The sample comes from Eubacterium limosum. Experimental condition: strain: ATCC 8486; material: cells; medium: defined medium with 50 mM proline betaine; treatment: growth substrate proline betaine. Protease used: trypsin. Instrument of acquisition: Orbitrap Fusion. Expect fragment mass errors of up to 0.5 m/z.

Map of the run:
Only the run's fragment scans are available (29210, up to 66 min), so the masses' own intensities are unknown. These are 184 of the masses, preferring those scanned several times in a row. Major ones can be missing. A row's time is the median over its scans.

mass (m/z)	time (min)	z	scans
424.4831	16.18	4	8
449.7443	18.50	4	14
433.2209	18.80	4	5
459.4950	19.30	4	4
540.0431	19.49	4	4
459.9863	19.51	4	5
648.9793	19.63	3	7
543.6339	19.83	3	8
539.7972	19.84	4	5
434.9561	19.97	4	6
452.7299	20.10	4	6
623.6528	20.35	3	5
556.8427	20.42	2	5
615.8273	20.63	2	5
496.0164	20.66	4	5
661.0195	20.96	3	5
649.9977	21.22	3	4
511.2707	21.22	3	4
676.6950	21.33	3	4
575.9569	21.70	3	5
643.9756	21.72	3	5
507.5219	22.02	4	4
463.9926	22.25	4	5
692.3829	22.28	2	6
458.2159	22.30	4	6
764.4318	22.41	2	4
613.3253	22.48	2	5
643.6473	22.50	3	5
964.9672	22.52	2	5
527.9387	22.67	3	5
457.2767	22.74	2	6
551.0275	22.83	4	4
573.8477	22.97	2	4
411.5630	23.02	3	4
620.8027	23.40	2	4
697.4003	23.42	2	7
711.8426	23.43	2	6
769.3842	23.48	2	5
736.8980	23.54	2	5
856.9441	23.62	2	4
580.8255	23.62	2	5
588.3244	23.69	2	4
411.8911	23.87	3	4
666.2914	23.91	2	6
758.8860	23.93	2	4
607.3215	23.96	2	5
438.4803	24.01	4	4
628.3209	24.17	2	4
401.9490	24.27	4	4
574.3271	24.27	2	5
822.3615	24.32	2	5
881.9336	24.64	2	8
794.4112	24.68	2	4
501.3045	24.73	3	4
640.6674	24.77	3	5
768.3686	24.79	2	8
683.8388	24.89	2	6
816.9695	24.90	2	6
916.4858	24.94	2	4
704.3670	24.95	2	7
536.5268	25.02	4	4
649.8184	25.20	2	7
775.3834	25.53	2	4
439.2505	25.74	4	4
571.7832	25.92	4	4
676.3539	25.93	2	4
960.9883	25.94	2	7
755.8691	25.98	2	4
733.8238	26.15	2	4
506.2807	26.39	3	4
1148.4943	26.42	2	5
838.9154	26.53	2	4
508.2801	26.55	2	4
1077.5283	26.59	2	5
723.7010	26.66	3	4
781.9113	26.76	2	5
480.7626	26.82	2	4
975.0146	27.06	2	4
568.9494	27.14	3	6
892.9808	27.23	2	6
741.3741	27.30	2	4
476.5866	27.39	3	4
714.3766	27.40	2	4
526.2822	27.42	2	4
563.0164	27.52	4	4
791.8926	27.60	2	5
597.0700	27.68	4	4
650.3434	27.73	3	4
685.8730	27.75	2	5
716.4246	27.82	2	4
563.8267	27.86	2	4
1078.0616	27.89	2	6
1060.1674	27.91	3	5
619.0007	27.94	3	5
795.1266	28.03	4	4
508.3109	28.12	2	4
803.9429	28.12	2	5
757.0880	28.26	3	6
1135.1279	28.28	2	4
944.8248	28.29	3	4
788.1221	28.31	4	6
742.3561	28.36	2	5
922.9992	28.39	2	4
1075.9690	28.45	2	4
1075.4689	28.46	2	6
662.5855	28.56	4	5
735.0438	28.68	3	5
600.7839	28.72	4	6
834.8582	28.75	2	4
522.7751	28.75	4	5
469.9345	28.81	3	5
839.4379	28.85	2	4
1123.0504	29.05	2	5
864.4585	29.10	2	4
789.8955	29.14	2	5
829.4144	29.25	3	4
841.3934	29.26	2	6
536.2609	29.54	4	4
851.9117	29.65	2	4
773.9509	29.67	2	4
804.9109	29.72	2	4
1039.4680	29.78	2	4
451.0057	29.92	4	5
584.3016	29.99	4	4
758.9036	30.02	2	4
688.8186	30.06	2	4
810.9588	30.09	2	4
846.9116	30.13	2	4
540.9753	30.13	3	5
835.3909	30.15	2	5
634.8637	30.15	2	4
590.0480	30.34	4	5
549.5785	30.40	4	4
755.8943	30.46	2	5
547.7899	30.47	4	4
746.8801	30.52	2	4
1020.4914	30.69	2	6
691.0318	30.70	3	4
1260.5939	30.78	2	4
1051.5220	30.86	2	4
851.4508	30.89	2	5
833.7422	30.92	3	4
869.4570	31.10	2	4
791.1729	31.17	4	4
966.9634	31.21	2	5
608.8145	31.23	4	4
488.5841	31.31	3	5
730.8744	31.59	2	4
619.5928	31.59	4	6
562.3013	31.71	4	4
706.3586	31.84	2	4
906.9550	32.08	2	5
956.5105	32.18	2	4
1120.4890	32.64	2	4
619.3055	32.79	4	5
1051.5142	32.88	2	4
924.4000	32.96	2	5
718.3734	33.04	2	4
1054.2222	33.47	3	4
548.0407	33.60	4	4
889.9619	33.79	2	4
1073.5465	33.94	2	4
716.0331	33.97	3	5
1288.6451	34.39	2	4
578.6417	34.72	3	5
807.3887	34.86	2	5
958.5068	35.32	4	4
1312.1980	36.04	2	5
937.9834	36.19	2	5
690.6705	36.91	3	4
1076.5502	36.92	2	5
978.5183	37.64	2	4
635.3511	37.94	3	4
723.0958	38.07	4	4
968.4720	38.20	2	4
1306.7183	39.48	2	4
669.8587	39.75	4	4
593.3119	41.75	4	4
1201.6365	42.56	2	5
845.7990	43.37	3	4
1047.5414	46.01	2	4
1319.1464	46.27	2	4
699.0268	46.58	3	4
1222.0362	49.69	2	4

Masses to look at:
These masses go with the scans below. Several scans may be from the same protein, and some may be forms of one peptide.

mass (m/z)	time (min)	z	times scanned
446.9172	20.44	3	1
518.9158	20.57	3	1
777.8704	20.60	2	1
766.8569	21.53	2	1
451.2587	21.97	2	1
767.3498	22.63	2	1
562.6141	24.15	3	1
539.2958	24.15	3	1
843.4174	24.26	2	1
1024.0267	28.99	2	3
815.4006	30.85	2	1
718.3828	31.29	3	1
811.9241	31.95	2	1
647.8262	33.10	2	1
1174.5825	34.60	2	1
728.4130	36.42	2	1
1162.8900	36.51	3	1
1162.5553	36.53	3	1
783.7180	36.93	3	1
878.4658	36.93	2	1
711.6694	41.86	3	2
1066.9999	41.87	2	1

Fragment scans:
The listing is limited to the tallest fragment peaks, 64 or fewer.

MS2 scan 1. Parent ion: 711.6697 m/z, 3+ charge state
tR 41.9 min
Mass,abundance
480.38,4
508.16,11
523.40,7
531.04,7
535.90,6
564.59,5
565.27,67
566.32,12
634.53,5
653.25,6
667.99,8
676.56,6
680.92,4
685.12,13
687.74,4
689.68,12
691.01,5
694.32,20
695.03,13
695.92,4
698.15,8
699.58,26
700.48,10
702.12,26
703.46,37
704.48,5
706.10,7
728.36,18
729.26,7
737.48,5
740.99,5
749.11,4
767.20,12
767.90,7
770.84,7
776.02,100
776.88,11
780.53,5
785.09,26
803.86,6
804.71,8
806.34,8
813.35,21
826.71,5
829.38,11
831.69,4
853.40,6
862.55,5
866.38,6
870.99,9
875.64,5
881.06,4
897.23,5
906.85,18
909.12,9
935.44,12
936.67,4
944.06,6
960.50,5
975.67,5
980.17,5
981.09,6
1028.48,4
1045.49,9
Peak identities: 508.16 y4, 565.27 y5 +G, 728.36 y6 +Y, 829.38 y7 +T, 1045.49 y9 +SE, 523.40 y9²⁺, 944.06 y16²⁺, 737.48 b6, 703.46 b12²⁺, 785.09 b13²⁺ +Y, 813.35 b14²⁺ +G, 870.99 b15²⁺ +D, 906.85 b16²⁺ +A, 694.32 b12-H2O²⁺, 776.02 b13-H2O²⁺, 566.32 y5+i, 729.26 y6+i
Assignment: DMYTLLHTLSETYGDAFR (99%)

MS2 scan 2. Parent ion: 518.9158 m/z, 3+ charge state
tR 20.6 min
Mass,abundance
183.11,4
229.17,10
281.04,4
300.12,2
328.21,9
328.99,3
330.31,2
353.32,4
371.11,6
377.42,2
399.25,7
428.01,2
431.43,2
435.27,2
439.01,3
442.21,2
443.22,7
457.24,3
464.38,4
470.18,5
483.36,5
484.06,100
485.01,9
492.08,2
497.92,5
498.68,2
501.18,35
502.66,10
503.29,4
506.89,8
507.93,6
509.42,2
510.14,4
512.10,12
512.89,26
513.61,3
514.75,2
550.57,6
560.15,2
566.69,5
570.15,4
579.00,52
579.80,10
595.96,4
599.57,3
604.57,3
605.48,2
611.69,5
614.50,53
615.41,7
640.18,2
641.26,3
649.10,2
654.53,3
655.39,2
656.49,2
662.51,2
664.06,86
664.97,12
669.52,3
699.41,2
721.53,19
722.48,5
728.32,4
Peak identities: 457.24 y8²⁺, 501.18 y9²⁺ +S, 579.00 y11²⁺ +GV, 614.50 y12²⁺ +A, 664.06 y13²⁺ +V, 721.53 y14²⁺ +D, 229.17 b2 +ID, 328.21 b3 +V, 399.25 b4 +A, 512.89 precursor-H2O³⁺
Assignment: IDVAGVSC[Carbamidomethyl]HGSAPER (99%)

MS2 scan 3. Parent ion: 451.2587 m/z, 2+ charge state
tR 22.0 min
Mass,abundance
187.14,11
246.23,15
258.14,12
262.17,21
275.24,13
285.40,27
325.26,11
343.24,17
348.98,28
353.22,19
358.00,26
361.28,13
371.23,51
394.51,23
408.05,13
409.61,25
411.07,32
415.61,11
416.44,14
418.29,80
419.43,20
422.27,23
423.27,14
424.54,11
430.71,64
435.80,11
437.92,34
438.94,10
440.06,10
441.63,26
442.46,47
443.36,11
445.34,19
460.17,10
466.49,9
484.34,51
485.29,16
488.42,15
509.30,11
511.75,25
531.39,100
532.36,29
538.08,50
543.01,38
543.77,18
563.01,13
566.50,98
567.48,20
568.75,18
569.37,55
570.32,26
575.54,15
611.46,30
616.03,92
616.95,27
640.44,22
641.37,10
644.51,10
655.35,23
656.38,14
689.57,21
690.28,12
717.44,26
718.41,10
Peak identities: 262.17 y2 +SR, 361.28 y3 +V, 418.29 y4 +G, 531.39 y5 +I, 644.51 y6 +I, 187.14 b2 +AD, 258.14 b3 +A, 371.23 b4 +I, 484.34 b5 +I, 640.44 b7 +GV, 353.22 b4-H2O, 442.46 precursor-H2O²⁺, 419.43 y4+i, 485.29 b5+i, 532.36 y5+i, 641.37 b7+i
Assignment: ADAIIGVSR (99%)

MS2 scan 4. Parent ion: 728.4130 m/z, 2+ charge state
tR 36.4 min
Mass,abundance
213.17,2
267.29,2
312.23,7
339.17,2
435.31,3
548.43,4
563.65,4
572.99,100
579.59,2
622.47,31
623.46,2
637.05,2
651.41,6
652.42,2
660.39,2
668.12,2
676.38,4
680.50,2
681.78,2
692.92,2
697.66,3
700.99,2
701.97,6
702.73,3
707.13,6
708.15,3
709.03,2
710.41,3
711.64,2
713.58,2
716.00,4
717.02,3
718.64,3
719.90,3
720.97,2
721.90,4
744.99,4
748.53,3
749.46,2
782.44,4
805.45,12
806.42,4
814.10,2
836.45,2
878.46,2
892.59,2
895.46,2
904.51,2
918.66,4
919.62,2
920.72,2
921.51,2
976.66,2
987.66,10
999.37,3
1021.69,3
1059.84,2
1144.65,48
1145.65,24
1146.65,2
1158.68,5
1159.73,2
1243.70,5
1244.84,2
Peak identities: 435.31 y3 +EMR, 548.43 y4 +I, 748.53 y6 +SL, 805.45 y7 +G, 918.66 y8 +I, 1144.65 y10 +PE, 572.99 y10²⁺, 1243.70 y11 +V, 622.47 y11²⁺, 213.17 b2 +LV, 312.23 b3 +V, 651.41 b6 +PEI, 1021.69 b10, 652.42 b6+i, 749.46 y6+i, 806.42 y7+i, 919.62 y8+i, 1145.65 y10+i, 1244.84 y11+i
Assignment: LVVPEIGSLIEMR (99%)

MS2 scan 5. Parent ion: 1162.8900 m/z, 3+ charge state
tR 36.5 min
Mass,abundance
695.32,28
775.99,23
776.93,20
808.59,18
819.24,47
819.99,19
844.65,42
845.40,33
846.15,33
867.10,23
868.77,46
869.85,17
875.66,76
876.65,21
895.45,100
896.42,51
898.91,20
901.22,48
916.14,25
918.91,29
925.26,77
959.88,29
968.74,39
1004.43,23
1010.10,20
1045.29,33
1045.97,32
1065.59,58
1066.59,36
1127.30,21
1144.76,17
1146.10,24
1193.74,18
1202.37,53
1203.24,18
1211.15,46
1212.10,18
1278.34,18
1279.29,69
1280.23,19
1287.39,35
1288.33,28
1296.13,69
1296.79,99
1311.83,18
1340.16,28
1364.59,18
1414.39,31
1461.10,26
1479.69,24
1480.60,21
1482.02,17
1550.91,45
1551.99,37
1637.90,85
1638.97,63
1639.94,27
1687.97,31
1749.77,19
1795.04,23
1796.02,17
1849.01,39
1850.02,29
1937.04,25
Peak identities: 695.32 y5, 808.59 y6 +I, 895.45 y7 +S, 1065.59 y9 +GI, 1550.91 y14, 775.99 y14²⁺, 1637.90 y15 +S, 868.77 y16²⁺ +V, 918.91 y17²⁺ +V, 1004.43 y19²⁺ +GN, 1364.59 b13, 1479.69 b14 +D, 1749.77 b17 +GNV, 875.66 b17²⁺, 1849.01 b18 +V, 925.26 b18²⁺, 968.74 b19²⁺ +S, 1211.15 b24²⁺, 1296.13 b26²⁺ +GI, 1461.10 b29²⁺ +SIE, 916.14 b18-H2O²⁺, 1202.37 b24-H2O²⁺, 1287.39 b26-H2O²⁺, 896.42 y7+i, 1066.59 y9+i, 1480.60 b14+i, 1551.99 y14+i, 1638.97 y15+i, 1850.02 b18+i
Assignment: GAVGEAFGHYFDIDGNVVSPSSTIGISIENYNR picked at isotope +1 (70%); GAVGEAFGHYFDIDGN[Deamidated]VVSPSSTIGISIENYNR (15%); other (15%)
A deamidated peptide is hard to tell from a heavier isotope of the unmodified one.

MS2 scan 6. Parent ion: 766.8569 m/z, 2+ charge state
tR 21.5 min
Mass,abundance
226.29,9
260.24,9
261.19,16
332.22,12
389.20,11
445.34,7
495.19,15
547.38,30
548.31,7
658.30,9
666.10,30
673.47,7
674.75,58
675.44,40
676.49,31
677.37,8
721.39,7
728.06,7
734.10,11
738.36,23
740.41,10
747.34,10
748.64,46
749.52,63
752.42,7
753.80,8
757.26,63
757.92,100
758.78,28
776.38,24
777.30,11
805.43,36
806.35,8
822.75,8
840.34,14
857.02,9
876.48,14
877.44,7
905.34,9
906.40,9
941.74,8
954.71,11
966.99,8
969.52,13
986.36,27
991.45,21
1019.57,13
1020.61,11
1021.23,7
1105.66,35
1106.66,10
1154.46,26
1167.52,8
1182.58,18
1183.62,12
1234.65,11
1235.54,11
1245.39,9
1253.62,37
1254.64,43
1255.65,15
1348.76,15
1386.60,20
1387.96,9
Peak identities: 260.24 y2 +IK, 389.20 y3 +E, 547.38 y5 +GT, 805.43 y7 +EE, 876.48 y8 +A, 991.45 y9 +D, 1105.66 y10 +N, 1234.65 y11 +E, 1348.76 y12 +N, 674.75 y12²⁺, 986.36 b9, 1386.60 b13, 658.30 y6-H2O, 840.34 b8-NH3, 969.52 b9-NH3, 757.92 precursor-H2O²⁺, 548.31 y5+i, 806.35 y7+i, 877.44 y8+i, 1106.66 y10+i, 1235.54 y11+i
Assignment: ALNENDAEEGTEIK (99%)

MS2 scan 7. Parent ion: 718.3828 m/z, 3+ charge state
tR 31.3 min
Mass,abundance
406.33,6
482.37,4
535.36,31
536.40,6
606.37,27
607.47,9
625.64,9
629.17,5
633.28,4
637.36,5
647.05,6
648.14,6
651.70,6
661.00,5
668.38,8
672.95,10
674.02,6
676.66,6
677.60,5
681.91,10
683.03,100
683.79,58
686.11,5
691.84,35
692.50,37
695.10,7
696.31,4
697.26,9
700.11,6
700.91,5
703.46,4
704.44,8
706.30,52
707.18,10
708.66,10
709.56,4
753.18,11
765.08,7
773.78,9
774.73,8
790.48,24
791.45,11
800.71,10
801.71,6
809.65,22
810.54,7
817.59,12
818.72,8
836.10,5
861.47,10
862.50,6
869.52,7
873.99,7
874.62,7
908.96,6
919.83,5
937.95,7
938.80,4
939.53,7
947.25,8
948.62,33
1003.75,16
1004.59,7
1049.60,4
Peak identities: 406.33 y3 +QMK, 535.36 y4 +E, 606.37 y5 +A, 790.48 y7 +AI, 861.47 y8 +A, 1049.60 y10 +ST, 668.38 y14²⁺, 704.44 b6, 817.59 b7 +L, 681.91 b14²⁺, 809.65 b17²⁺ +AIA, 1003.75 b20²⁺ +EQM, 672.95 b14-H2O²⁺, 708.66 b15-H2O²⁺, 800.71 b17-H2O²⁺, 536.40 y4+i, 607.47 y5+i, 791.45 y7+i, 818.72 b7+i, 862.50 y8+i
Assignment: YKDILALTGGASTAAIAEQMK picked at isotope +1 (99%)

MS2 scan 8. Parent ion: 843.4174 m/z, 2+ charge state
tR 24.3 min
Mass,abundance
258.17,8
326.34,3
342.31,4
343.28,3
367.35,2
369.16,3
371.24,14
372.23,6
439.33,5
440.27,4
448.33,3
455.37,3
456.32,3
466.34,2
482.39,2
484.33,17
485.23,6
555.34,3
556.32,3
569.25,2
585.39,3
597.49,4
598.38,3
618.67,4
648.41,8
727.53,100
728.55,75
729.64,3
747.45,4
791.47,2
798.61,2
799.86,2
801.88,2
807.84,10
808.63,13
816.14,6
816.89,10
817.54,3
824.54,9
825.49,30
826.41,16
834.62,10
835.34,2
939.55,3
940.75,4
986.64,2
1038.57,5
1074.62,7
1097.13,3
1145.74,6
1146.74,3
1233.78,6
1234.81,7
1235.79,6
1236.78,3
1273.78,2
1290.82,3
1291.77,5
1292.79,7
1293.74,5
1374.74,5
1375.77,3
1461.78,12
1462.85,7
Peak identities: 448.33 y4, 648.41 y6 +AE, 747.45 y7 +V, 1074.62 y10 +NNV, 1145.74 y11 +A, 1273.78 y12 +Q, 1374.74 y13 +T, 1461.78 y14 +S, 939.55 b9, 1038.57 b10 +V, 834.62 precursor-H2O²⁺, 1146.74 y11+i, 1375.77 y13+i, 1462.85 y14+i
Assignment: SHSTQANNVVAEMGLK (90%)

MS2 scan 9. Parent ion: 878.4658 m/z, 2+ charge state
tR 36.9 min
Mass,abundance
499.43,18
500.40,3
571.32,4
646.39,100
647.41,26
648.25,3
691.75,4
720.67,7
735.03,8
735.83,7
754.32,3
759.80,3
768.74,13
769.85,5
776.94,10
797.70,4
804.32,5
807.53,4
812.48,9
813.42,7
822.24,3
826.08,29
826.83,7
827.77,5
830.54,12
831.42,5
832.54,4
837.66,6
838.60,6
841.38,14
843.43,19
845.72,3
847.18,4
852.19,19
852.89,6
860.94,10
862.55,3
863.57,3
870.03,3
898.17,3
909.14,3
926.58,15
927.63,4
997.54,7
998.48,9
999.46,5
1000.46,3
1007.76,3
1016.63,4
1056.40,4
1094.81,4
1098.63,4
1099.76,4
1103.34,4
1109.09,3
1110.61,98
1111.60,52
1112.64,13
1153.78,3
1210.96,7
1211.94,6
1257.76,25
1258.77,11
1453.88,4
Peak identities: 499.43 y6, 646.39 y7 +F, 830.54 y9 +AI, 926.58 b9, 997.54 b10 +A, 1110.61 b11 +I, 1257.76 b12 +F, 1453.88 b14 +PV, 812.48 y9-H2O, 500.40 y6+i, 647.41 y7+i, 831.42 y9+i, 927.63 b9+i, 1111.60 b11+i, 1258.77 b12+i
Assignment: TPLNENSAVAIFPVVAGG (90%)

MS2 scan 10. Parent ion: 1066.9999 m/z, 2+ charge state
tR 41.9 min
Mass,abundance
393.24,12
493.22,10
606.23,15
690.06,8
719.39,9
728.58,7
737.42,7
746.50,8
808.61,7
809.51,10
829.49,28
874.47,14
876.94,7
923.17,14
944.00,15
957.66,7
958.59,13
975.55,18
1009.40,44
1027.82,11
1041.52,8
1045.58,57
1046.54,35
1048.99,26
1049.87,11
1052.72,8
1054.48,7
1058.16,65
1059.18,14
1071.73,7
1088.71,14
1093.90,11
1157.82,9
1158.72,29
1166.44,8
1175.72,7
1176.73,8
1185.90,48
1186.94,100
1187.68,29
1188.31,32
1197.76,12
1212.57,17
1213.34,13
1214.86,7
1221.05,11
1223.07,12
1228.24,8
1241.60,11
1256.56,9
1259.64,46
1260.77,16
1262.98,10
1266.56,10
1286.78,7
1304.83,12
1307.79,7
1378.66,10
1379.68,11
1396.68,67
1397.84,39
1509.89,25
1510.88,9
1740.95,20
Same neutral mass as scan 1, at another charge and at about the same time. Shared peaks include that scan's b6, y6, y7, y9 and y16²⁺.
Peak identities: 393.24 y3 +AFR, 728.58 y6 +YGD, 829.49 y7 +T, 958.59 y8 +E, 1045.58 y9 +S, 1158.72 y10 +L, 1259.64 y11 +T, 1396.68 y12 +H, 1509.89 y13 +L, 944.00 y16²⁺ +YTL, 1009.40 y17²⁺ +M, 737.42 b6, 874.47 b7 +H, 975.55 b8 +T, 1088.71 b9 +L, 1175.72 b10 +S, 1304.83 b11 +E, 1740.95 b15, 1241.60 y11-H2O, 1378.66 y12-H2O, 1379.68 y12-NH3, 690.06 y12-H2O²⁺, 746.50 y13-H2O²⁺, 493.22 b4-H2O, 606.23 b5-H2O, 719.39 b6-H2O, 957.66 b8-H2O, 1286.78 b11-H2O, 1058.16 precursor-H2O²⁺, 1046.54 y9+i, 1260.77 y11+i, 1397.84 y12+i, 1510.88 y13+i
Assignment: DMYTLLHTLSETYGDAFR (99%)

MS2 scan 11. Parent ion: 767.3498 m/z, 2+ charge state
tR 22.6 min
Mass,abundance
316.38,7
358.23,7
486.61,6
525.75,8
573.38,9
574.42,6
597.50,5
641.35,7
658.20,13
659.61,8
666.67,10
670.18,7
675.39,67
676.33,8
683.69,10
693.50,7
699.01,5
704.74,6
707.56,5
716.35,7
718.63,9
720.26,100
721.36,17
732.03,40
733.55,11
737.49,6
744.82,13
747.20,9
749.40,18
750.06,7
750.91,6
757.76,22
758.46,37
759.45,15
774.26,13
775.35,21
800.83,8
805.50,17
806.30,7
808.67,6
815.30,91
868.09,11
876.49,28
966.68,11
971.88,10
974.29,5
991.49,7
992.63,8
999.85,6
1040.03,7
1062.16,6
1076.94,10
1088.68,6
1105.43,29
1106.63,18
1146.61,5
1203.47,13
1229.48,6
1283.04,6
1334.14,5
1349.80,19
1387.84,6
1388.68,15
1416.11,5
Compared with scan 6, this peptide measures about 0.99 Da heavier. Shared peaks include scan 6's y7, y8, y9 and y10.
Peak identities: 805.50 y7, 876.49 y8 +A, 991.49 y9 +D, 1105.43 y10 +N, 1349.80 y12 +N[Deamidated]E, 675.39 y12²⁺, 732.03 y13²⁺ +L, 658.20 b6, 641.35 b6-NH3, 758.46 precursor-H2O²⁺, 1106.63 y10+i
Assignment: ALN[Deamidated]ENDAEEGTEIK (80%); ALNEN[Deamidated]DAEEGTEIK (20%)
These differ only in where the modification sits.

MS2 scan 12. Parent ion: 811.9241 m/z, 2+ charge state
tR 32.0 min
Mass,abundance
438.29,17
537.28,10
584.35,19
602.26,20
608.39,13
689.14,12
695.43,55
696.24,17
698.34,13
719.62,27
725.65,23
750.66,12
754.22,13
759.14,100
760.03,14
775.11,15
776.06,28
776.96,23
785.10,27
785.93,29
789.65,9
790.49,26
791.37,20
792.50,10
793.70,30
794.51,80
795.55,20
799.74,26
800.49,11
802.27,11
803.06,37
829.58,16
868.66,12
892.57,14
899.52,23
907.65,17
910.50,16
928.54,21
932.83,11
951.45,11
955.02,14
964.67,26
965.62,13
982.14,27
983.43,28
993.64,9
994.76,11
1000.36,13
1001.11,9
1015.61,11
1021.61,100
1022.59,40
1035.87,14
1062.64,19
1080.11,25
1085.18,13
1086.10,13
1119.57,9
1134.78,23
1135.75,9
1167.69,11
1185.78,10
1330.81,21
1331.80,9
Peak identities: 438.29 y4, 537.28 y5 +V, 608.39 y6 +A, 695.43 y7 +S, 794.51 y8 +V, 907.65 y9 +I, 964.67 y10 +G, 1021.61 y11 +G, 1134.78 y12 +L, 602.26 b6, 829.58 b9 +GGI, 928.54 b10 +V, 1015.61 b11 +S, 1185.78 b13 +AV, 584.35 b6-H2O, 698.34 b8-H2O, 910.50 b10-H2O, 1167.69 b13-H2O, 1330.81 b14-H2O, 803.06 precursor-H2O²⁺, 696.24 y7+i, 795.55 y8+i, 965.62 y10+i, 1022.59 y11+i, 1135.75 y12+i, 1331.80 b14-H2O+i
Assignment: GTSDQLGGIVSAVYGAK (99%)

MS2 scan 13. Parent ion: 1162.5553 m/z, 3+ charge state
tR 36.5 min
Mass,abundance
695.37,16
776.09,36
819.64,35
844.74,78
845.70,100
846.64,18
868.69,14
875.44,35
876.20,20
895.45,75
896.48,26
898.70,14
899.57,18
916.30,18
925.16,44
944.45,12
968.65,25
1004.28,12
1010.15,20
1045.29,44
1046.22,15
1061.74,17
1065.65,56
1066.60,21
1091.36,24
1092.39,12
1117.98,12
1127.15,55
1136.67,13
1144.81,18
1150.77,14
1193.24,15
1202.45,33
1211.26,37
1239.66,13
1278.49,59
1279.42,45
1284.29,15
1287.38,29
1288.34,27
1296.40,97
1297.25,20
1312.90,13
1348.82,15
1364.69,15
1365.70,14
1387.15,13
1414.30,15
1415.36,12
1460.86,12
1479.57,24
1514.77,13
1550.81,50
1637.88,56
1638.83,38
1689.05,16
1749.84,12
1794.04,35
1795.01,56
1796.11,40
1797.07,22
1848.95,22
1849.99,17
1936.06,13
Peak identities: 695.37 y5, 895.45 y7 +SI, 1065.65 y9 +GI, 1550.81 y14, 776.09 y14²⁺, 1637.88 y15 +S, 819.64 y15²⁺, 1004.28 y19²⁺, 1061.74 y20²⁺ +D, 1117.98 y21²⁺ +I, 1136.67 b11, 1364.69 b13 +DI, 1479.57 b14 +D, 1749.84 b17 +GNV, 875.44 b17²⁺, 1848.95 b18 +V, 925.16 b18²⁺, 968.65 b19²⁺ +S, 1211.26 b24²⁺, 1239.66 b25²⁺ +G, 1296.40 b26²⁺ +I, 1460.86 b29²⁺ +SIE, 1287.38 b26-H2O²⁺, 896.48 y7+i, 1066.60 y9+i, 1365.70 b13+i, 1638.83 y15+i, 1849.99 b18+i
Assignment: GAVGEAFGHYFDIDGNVVSPSSTIGISIENYNR (90%)

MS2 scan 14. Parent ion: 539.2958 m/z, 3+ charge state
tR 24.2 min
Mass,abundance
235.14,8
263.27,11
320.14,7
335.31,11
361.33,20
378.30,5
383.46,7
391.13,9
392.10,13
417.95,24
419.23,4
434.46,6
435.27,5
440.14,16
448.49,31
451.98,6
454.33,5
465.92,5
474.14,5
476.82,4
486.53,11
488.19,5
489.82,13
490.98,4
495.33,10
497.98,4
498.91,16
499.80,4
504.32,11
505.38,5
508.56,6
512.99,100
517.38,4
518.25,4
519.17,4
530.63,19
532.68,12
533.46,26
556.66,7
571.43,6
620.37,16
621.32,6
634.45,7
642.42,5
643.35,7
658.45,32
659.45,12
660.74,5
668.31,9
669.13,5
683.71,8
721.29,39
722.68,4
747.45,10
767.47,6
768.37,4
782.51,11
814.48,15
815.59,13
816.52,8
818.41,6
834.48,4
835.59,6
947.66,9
Peak identities: 620.37 y6, 721.29 y7 +T, 361.33 y7²⁺, 834.48 y8 +I, 417.95 y8²⁺, 947.66 y9 +L, 335.31 b6²⁺, 782.51 b7 +L, 392.10 b7²⁺, 448.49 b8²⁺ +I, 498.91 b9²⁺ +T, 489.82 b9-H2O²⁺, 533.46 precursor-H2O³⁺, 621.32 y6+i
Assignment: VKPNMVLITDESAAK (90%)

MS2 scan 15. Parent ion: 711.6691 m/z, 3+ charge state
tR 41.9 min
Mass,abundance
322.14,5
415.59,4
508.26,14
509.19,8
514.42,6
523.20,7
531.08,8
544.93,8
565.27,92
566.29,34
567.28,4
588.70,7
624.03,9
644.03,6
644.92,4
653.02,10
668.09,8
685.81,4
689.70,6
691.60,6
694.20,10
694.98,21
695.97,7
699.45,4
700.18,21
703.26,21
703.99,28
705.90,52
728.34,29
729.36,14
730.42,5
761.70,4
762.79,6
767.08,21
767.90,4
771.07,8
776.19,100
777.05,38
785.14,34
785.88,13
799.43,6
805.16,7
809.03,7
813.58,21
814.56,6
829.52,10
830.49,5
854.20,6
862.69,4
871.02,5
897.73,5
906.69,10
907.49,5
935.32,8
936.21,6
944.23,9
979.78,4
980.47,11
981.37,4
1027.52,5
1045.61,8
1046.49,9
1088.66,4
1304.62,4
The same neutral mass as scan 10, at another charge and at about the same time. Recurring here: that scan's b9, b11, y6, y7, y9 and y16²⁺.
Peak identities: 322.14 y2 +FR, 508.26 y4 +DA, 565.27 y5 +G, 728.34 y6 +Y, 829.52 y7 +T, 1045.61 y9 +SE, 523.20 y9²⁺, 944.23 y16²⁺, 1088.66 b9, 544.93 b9²⁺, 1304.62 b11 +SE, 653.02 b11²⁺, 703.26 b12²⁺ +T, 785.14 b13²⁺ +Y, 813.58 b14²⁺ +G, 871.02 b15²⁺ +D, 906.69 b16²⁺ +A, 776.19 b13-H2O²⁺, 705.90 precursor-H2O³⁺, 566.29 y5+i, 729.36 y6+i, 830.49 y7+i
Assignment: DMYTLLHTLSETYGDAFR (99%)

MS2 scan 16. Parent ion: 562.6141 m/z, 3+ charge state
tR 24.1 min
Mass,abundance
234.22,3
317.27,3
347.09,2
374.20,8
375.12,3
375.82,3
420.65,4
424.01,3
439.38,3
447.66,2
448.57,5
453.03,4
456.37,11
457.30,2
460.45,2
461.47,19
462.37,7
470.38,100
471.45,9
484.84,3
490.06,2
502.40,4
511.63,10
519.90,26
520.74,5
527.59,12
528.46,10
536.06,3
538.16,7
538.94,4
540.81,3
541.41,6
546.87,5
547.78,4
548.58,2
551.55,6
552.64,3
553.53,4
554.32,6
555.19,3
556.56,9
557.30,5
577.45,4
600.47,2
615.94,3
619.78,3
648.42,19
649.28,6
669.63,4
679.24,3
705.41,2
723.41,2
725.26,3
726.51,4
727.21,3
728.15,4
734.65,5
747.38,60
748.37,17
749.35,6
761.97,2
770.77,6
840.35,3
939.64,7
The same neutral mass as scan 8, at another charge and at about the same time. The peaks in common include that scan's b9, y6 and y7.
Peak identities: 317.27 y3 +GLK, 577.45 y5 +EM, 648.42 y6 +A, 747.38 y7 +V, 424.01 y8²⁺ +V, 541.41 b5, 726.51 b7 +AN, 939.64 b9 +NV, 470.38 b9²⁺, 519.90 b10²⁺ +V, 461.47 b9-H2O²⁺, 649.28 y6+i, 748.37 y7+i
Assignment: SHSTQANNVVAEMGLK (99%)

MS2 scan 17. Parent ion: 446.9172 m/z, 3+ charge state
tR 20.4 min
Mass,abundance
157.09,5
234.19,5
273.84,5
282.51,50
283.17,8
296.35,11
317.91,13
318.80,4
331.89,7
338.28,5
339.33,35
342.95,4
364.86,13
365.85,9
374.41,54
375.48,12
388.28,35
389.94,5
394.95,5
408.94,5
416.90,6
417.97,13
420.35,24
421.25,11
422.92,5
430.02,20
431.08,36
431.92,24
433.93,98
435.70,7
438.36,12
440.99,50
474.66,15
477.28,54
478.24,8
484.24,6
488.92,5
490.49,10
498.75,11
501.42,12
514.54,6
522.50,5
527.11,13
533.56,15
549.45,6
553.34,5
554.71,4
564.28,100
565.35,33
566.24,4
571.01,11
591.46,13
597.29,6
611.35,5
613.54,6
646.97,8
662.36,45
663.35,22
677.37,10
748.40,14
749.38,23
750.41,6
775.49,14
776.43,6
Peak identities: 234.19 y2 +SK, 420.35 y4 +GE, 477.28 y5 +G, 564.28 y6 +S, 282.51 y6²⁺, 677.37 y7 +I, 339.33 y7²⁺, 748.40 y8 +A, 431.08 y9²⁺ +I, 549.45 y11²⁺ +HV, 613.54 y12²⁺ +Q, 591.46 b5, 296.35 b5²⁺, 662.36 b6 +A, 331.89 b6²⁺, 775.49 b7 +I, 388.28 b7²⁺, 488.92 b10²⁺ +SGG, 553.34 b11²⁺ +E, 440.99 precursor-H2O³⁺, 565.35 y6+i, 663.35 b6+i, 776.43 b7+i
Assignment: IQHVIAISGGESK (99%)

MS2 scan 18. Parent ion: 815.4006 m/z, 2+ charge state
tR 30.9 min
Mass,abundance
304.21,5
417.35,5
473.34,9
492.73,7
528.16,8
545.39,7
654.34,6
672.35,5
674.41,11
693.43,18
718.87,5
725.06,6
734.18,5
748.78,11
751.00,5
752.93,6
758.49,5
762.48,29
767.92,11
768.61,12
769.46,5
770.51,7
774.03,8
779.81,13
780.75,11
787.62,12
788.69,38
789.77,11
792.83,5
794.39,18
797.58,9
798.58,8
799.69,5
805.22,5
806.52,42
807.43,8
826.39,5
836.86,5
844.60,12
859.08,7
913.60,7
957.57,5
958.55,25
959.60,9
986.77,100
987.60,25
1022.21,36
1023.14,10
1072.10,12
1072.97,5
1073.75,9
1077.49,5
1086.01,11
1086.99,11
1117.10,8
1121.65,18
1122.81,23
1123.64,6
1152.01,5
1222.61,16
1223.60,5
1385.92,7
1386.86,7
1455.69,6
Peak identities: 304.21 y2 +ER, 417.35 y3 +L, 545.39 y4 +Q, 674.41 y5 +E, 787.62 y6 +L, 844.60 y7 +G, 958.55 y8 +N, 1121.65 y9 +Y, 1222.61 y10 +T, 693.43 y11²⁺ +Y, 672.35 b5, 1455.69 b12, 770.51 y6-NH3, 654.34 b5-H2O, 826.39 b7-NH3, 758.49 a6, 806.52 precursor-H2O²⁺, 959.60 y8+i, 1223.60 y10+i
Assignment: MLYTYNGLEQLER (99%)

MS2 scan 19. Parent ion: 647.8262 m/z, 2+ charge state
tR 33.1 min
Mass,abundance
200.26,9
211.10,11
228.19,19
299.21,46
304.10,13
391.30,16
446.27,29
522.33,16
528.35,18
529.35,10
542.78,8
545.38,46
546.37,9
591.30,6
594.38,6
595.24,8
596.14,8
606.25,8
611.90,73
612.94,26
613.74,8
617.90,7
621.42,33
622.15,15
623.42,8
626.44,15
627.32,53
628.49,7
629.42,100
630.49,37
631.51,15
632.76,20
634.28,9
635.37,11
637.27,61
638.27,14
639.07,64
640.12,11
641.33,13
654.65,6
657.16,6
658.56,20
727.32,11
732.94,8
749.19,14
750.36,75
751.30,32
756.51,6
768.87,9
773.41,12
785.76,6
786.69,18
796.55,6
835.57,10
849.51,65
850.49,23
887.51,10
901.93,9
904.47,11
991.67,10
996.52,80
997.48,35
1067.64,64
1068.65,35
Peak identities: 304.10 y2 +ER, 391.30 y3 +S, 522.33 y4 +M, 637.27 y5 +D, 750.36 y6 +L, 849.51 y7 +V, 996.52 y8 +F, 1067.64 y9 +A, 228.19 b2 +NL, 299.21 b3 +A, 446.27 b4 +F, 545.38 b5 +V, 658.56 b6 +L, 773.41 b7 +D, 904.47 b8 +M, 991.67 b9 +S, 211.10 b2-NH3, 528.35 b5-NH3, 641.33 b6-NH3, 756.51 b7-NH3, 887.51 b8-NH3, 200.26 a2, 639.07 precursor-H2O²⁺, 546.37 b5+i, 638.27 y5+i, 751.30 y6+i, 850.49 y7+i, 997.48 y8+i, 1068.65 y9+i
Assignment: NLAFVLDMSER (99%)

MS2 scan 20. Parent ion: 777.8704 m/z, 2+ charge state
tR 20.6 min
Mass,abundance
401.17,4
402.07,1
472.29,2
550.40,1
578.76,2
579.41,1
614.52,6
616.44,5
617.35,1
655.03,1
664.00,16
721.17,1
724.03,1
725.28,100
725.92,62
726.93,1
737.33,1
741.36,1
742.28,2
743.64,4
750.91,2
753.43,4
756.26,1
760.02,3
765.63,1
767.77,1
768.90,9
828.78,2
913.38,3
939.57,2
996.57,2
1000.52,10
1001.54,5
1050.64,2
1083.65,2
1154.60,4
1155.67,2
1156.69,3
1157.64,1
Peak identities: 401.17 y3 +PER, 616.44 y6 +GSA, 753.43 y7 +H, 913.38 y8 +C[Carbamidomethyl], 1000.52 y9 +S, 1156.69 y11 +GV, 664.00 y13²⁺ +VA, 939.57 b9, 996.57 b10 +G, 1083.65 b11 +S, 1154.60 b12 +A, 768.90 precursor-H2O²⁺, 402.07 y3+i, 617.35 y6+i, 1001.54 y9+i, 1155.67 b12+i, 1157.64 y11+i
Assignment: IDVAGVSC[Carbamidomethyl]HGSAPER (99%)

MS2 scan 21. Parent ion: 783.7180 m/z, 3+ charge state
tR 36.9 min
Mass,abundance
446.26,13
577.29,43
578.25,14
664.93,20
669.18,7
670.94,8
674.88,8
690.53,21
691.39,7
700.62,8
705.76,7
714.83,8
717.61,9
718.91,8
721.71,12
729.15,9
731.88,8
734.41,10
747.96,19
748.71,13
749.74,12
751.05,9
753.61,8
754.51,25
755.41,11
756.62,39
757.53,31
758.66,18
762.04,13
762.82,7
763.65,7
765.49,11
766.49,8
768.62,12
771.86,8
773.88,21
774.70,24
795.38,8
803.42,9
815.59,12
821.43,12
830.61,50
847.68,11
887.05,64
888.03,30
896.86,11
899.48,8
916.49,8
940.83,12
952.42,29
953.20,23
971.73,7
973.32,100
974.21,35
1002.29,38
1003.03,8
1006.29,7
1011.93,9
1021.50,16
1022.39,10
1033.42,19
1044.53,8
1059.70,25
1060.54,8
Peak identities: 446.26 y4, 577.29 y5 +M, 690.53 y6 +L, 803.42 y7 +I, 916.49 y8 +I, 664.93 y12²⁺, 700.62 y13²⁺ +A, 821.43 b8, 1021.50 b10 +EA, 717.61 b14²⁺, 773.88 b15²⁺ +I, 830.61 b16²⁺ +I, 887.05 b17²⁺ +L, 952.42 b18²⁺ +M, 1002.29 b19²⁺ +V, 1059.70 b20²⁺ +D, 899.48 y17²⁺ or y8-NH3, 578.25 y5+i, 691.39 y6+i, 1022.39 b10+i
Assignment: N[Deamidated]HVLSPDGEAPGEEIILMVDGR (90%)

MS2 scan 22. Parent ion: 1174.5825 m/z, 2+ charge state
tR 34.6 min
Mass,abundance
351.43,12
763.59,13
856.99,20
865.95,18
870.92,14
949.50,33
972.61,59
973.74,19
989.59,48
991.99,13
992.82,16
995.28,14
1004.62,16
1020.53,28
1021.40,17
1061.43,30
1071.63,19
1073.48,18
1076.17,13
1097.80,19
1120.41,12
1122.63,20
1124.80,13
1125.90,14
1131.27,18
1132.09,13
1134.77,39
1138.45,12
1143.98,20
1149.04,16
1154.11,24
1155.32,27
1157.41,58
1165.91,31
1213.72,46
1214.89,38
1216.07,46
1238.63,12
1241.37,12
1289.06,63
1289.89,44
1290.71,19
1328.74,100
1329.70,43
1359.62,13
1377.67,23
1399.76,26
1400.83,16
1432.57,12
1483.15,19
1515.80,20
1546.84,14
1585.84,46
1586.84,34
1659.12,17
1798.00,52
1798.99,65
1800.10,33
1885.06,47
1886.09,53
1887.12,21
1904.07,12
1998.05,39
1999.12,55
Peak identities: 1328.74 y12, 1399.76 y13 +A, 1585.84 y15 +GE, 1798.00 y17 +PD, 1885.06 y18 +S, 1998.05 y19 +L, 351.43 b3 +NHV, 763.59 b7, 949.50 b9 +GE, 1020.53 b10 +A, 1432.57 b14, 1165.91 precursor-H2O²⁺, 1021.40 b10+i, 1329.70 y12+i, 1400.83 y13+i, 1586.84 y15+i, 1798.99 y17+i, 1886.09 y18+i, 1999.12 y19+i
Assignment: NHVLSPDGEAPGEEIILMVDGR (90%)

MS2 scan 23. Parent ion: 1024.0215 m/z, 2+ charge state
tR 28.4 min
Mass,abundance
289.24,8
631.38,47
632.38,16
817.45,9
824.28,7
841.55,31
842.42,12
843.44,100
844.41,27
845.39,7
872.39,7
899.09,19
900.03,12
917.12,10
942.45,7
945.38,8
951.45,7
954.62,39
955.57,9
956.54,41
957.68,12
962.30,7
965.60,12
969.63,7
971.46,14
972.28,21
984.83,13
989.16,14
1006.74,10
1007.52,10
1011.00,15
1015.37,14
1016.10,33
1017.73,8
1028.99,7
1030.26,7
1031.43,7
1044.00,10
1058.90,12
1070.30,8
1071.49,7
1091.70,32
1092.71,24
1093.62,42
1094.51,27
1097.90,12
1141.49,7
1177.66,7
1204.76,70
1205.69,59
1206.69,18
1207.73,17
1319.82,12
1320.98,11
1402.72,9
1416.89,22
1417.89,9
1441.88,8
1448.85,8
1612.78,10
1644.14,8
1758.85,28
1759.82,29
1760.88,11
Peak identities: 289.24 y2 +NR, 631.38 y5 +NID, 843.44 y7 +PD, 956.54 y8 +L, 1093.62 y9 +H, 1206.69 y10 +L, 1319.82 y11 +L, 1448.85 y12 +E, 899.09 y15²⁺ +ANY, 841.55 b7, 954.62 b8 +L, 1091.70 b9 +H, 1204.76 b10 +L, 1416.89 b12 +PD, 1758.85 b15 +NID, 1015.37 precursor-H2O²⁺, 632.38 y5+i, 842.42 b7+i, 844.41 y7+i, 955.57 b8+i, 957.68 y8+i, 1092.71 b9+i, 1094.51 y9+i, 1205.69 b10+i, 1207.73 y10+i, 1320.98 y11+i, 1417.89 b12+i, 1759.82 b15+i
Assignment: LHANYELLHLPDNIDNR (99%)

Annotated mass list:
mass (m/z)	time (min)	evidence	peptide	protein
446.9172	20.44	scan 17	IQHVIAISGGESK	Sugar-binding domain-containing protein (A0ABT5UR84)
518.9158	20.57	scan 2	IDVAGVSC[Carbamidomethyl]HGSAPER	Selenium metabolism hydrolase (A0AAC9W522)
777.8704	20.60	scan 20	IDVAGVSC[Carbamidomethyl]HGSAPER	Selenium metabolism hydrolase (A0AAC9W522)
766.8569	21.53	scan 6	ALNENDAEEGTEIK	Selenium metabolism hydrolase (A0AAC9W522)
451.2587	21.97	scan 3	ADAIIGVSR	Sugar-binding domain-containing protein (A0ABT5UR84)
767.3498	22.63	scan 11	ALN[Deamidated]ENDAEEGTEIK (site uncertain)	Selenium metabolism hydrolase (A0AAC9W522)
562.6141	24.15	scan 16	SHSTQANNVVAEMGLK	Sugar-binding domain-containing protein (A0ABT5UR84)
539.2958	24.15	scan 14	VKPNMVLITDESAAK	Sugar-binding domain-containing protein (A0ABT5UR84)
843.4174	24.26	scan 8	SHSTQANNVVAEMGLK	Sugar-binding domain-containing protein (A0ABT5UR84)
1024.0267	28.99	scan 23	LHANYELLHLPDNIDNR	Sugar-binding domain-containing protein (A0ABT5UR84)
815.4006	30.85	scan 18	MLYTYNGLEQLER	Sugar-binding domain-containing protein (A0ABT5UR84)
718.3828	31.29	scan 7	YKDILALTGGASTAAIAEQMK picked at isotope +1	Sugar-binding domain-containing protein (A0ABT5UR84)
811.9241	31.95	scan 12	GTSDQLGGIVSAVYGAK	Selenium metabolism hydrolase (A0AAC9W522)
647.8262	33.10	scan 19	NLAFVLDMSER	Sugar-binding domain-containing protein (A0ABT5UR84)
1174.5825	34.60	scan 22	NHVLSPDGEAPGEEIILMVDGR	MoaD family protein (A0AAC9W448)
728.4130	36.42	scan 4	LVVPEIGSLIEMR	Sugar-binding domain-containing protein (A0ABT5UR84)
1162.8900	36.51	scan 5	GAVGEAFGHYFDIDGNVVSPSSTIGISIENYNR picked at isotope +1 (uncertain)	Sugar-binding domain-containing protein (A0ABT5UR84)
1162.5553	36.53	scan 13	GAVGEAFGHYFDIDGNVVSPSSTIGISIENYNR	Sugar-binding domain-containing protein (A0ABT5UR84)
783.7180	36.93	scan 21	N[Deamidated]HVLSPDGEAPGEEIILMVDGR	MoaD family protein (A0AAC9W448)
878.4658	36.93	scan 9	TPLNENSAVAIFPVVAGG	MoaD family protein (A0AAC9W448)
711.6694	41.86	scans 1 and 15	DMYTLLHTLSETYGDAFR	MoaD family protein (A0AAC9W448)
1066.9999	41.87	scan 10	DMYTLLHTLSETYGDAFR	MoaD family protein (A0AAC9W448)

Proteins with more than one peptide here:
- Scans 1, 9, 10, 15, 21 and 22: 3 peptides of MoaD family protein (B2M23_16030, A0AAC9W448). These scans cover residues 25-64 and 74-91 of its 91 residues.
- Scans 2, 6, 11, 12 and 20: 3 peptides of Selenium metabolism hydrolase (B2M23_18850, A0AAC9W522). These scans cover residues 107-123, 189-203 and 220-233 of its 436 residues.
- Scans 3, 4, 5, 7, 8, 13, 14, 16, 17, 18, 19 and 23: 10 peptides of Sugar-binding domain-containing protein (PTZ04_14505, A0ABT5UR84). These scans cover residues 31-43, 60-70, 108-120, 162-182, 201-233 and 285-354 of its 362 residues.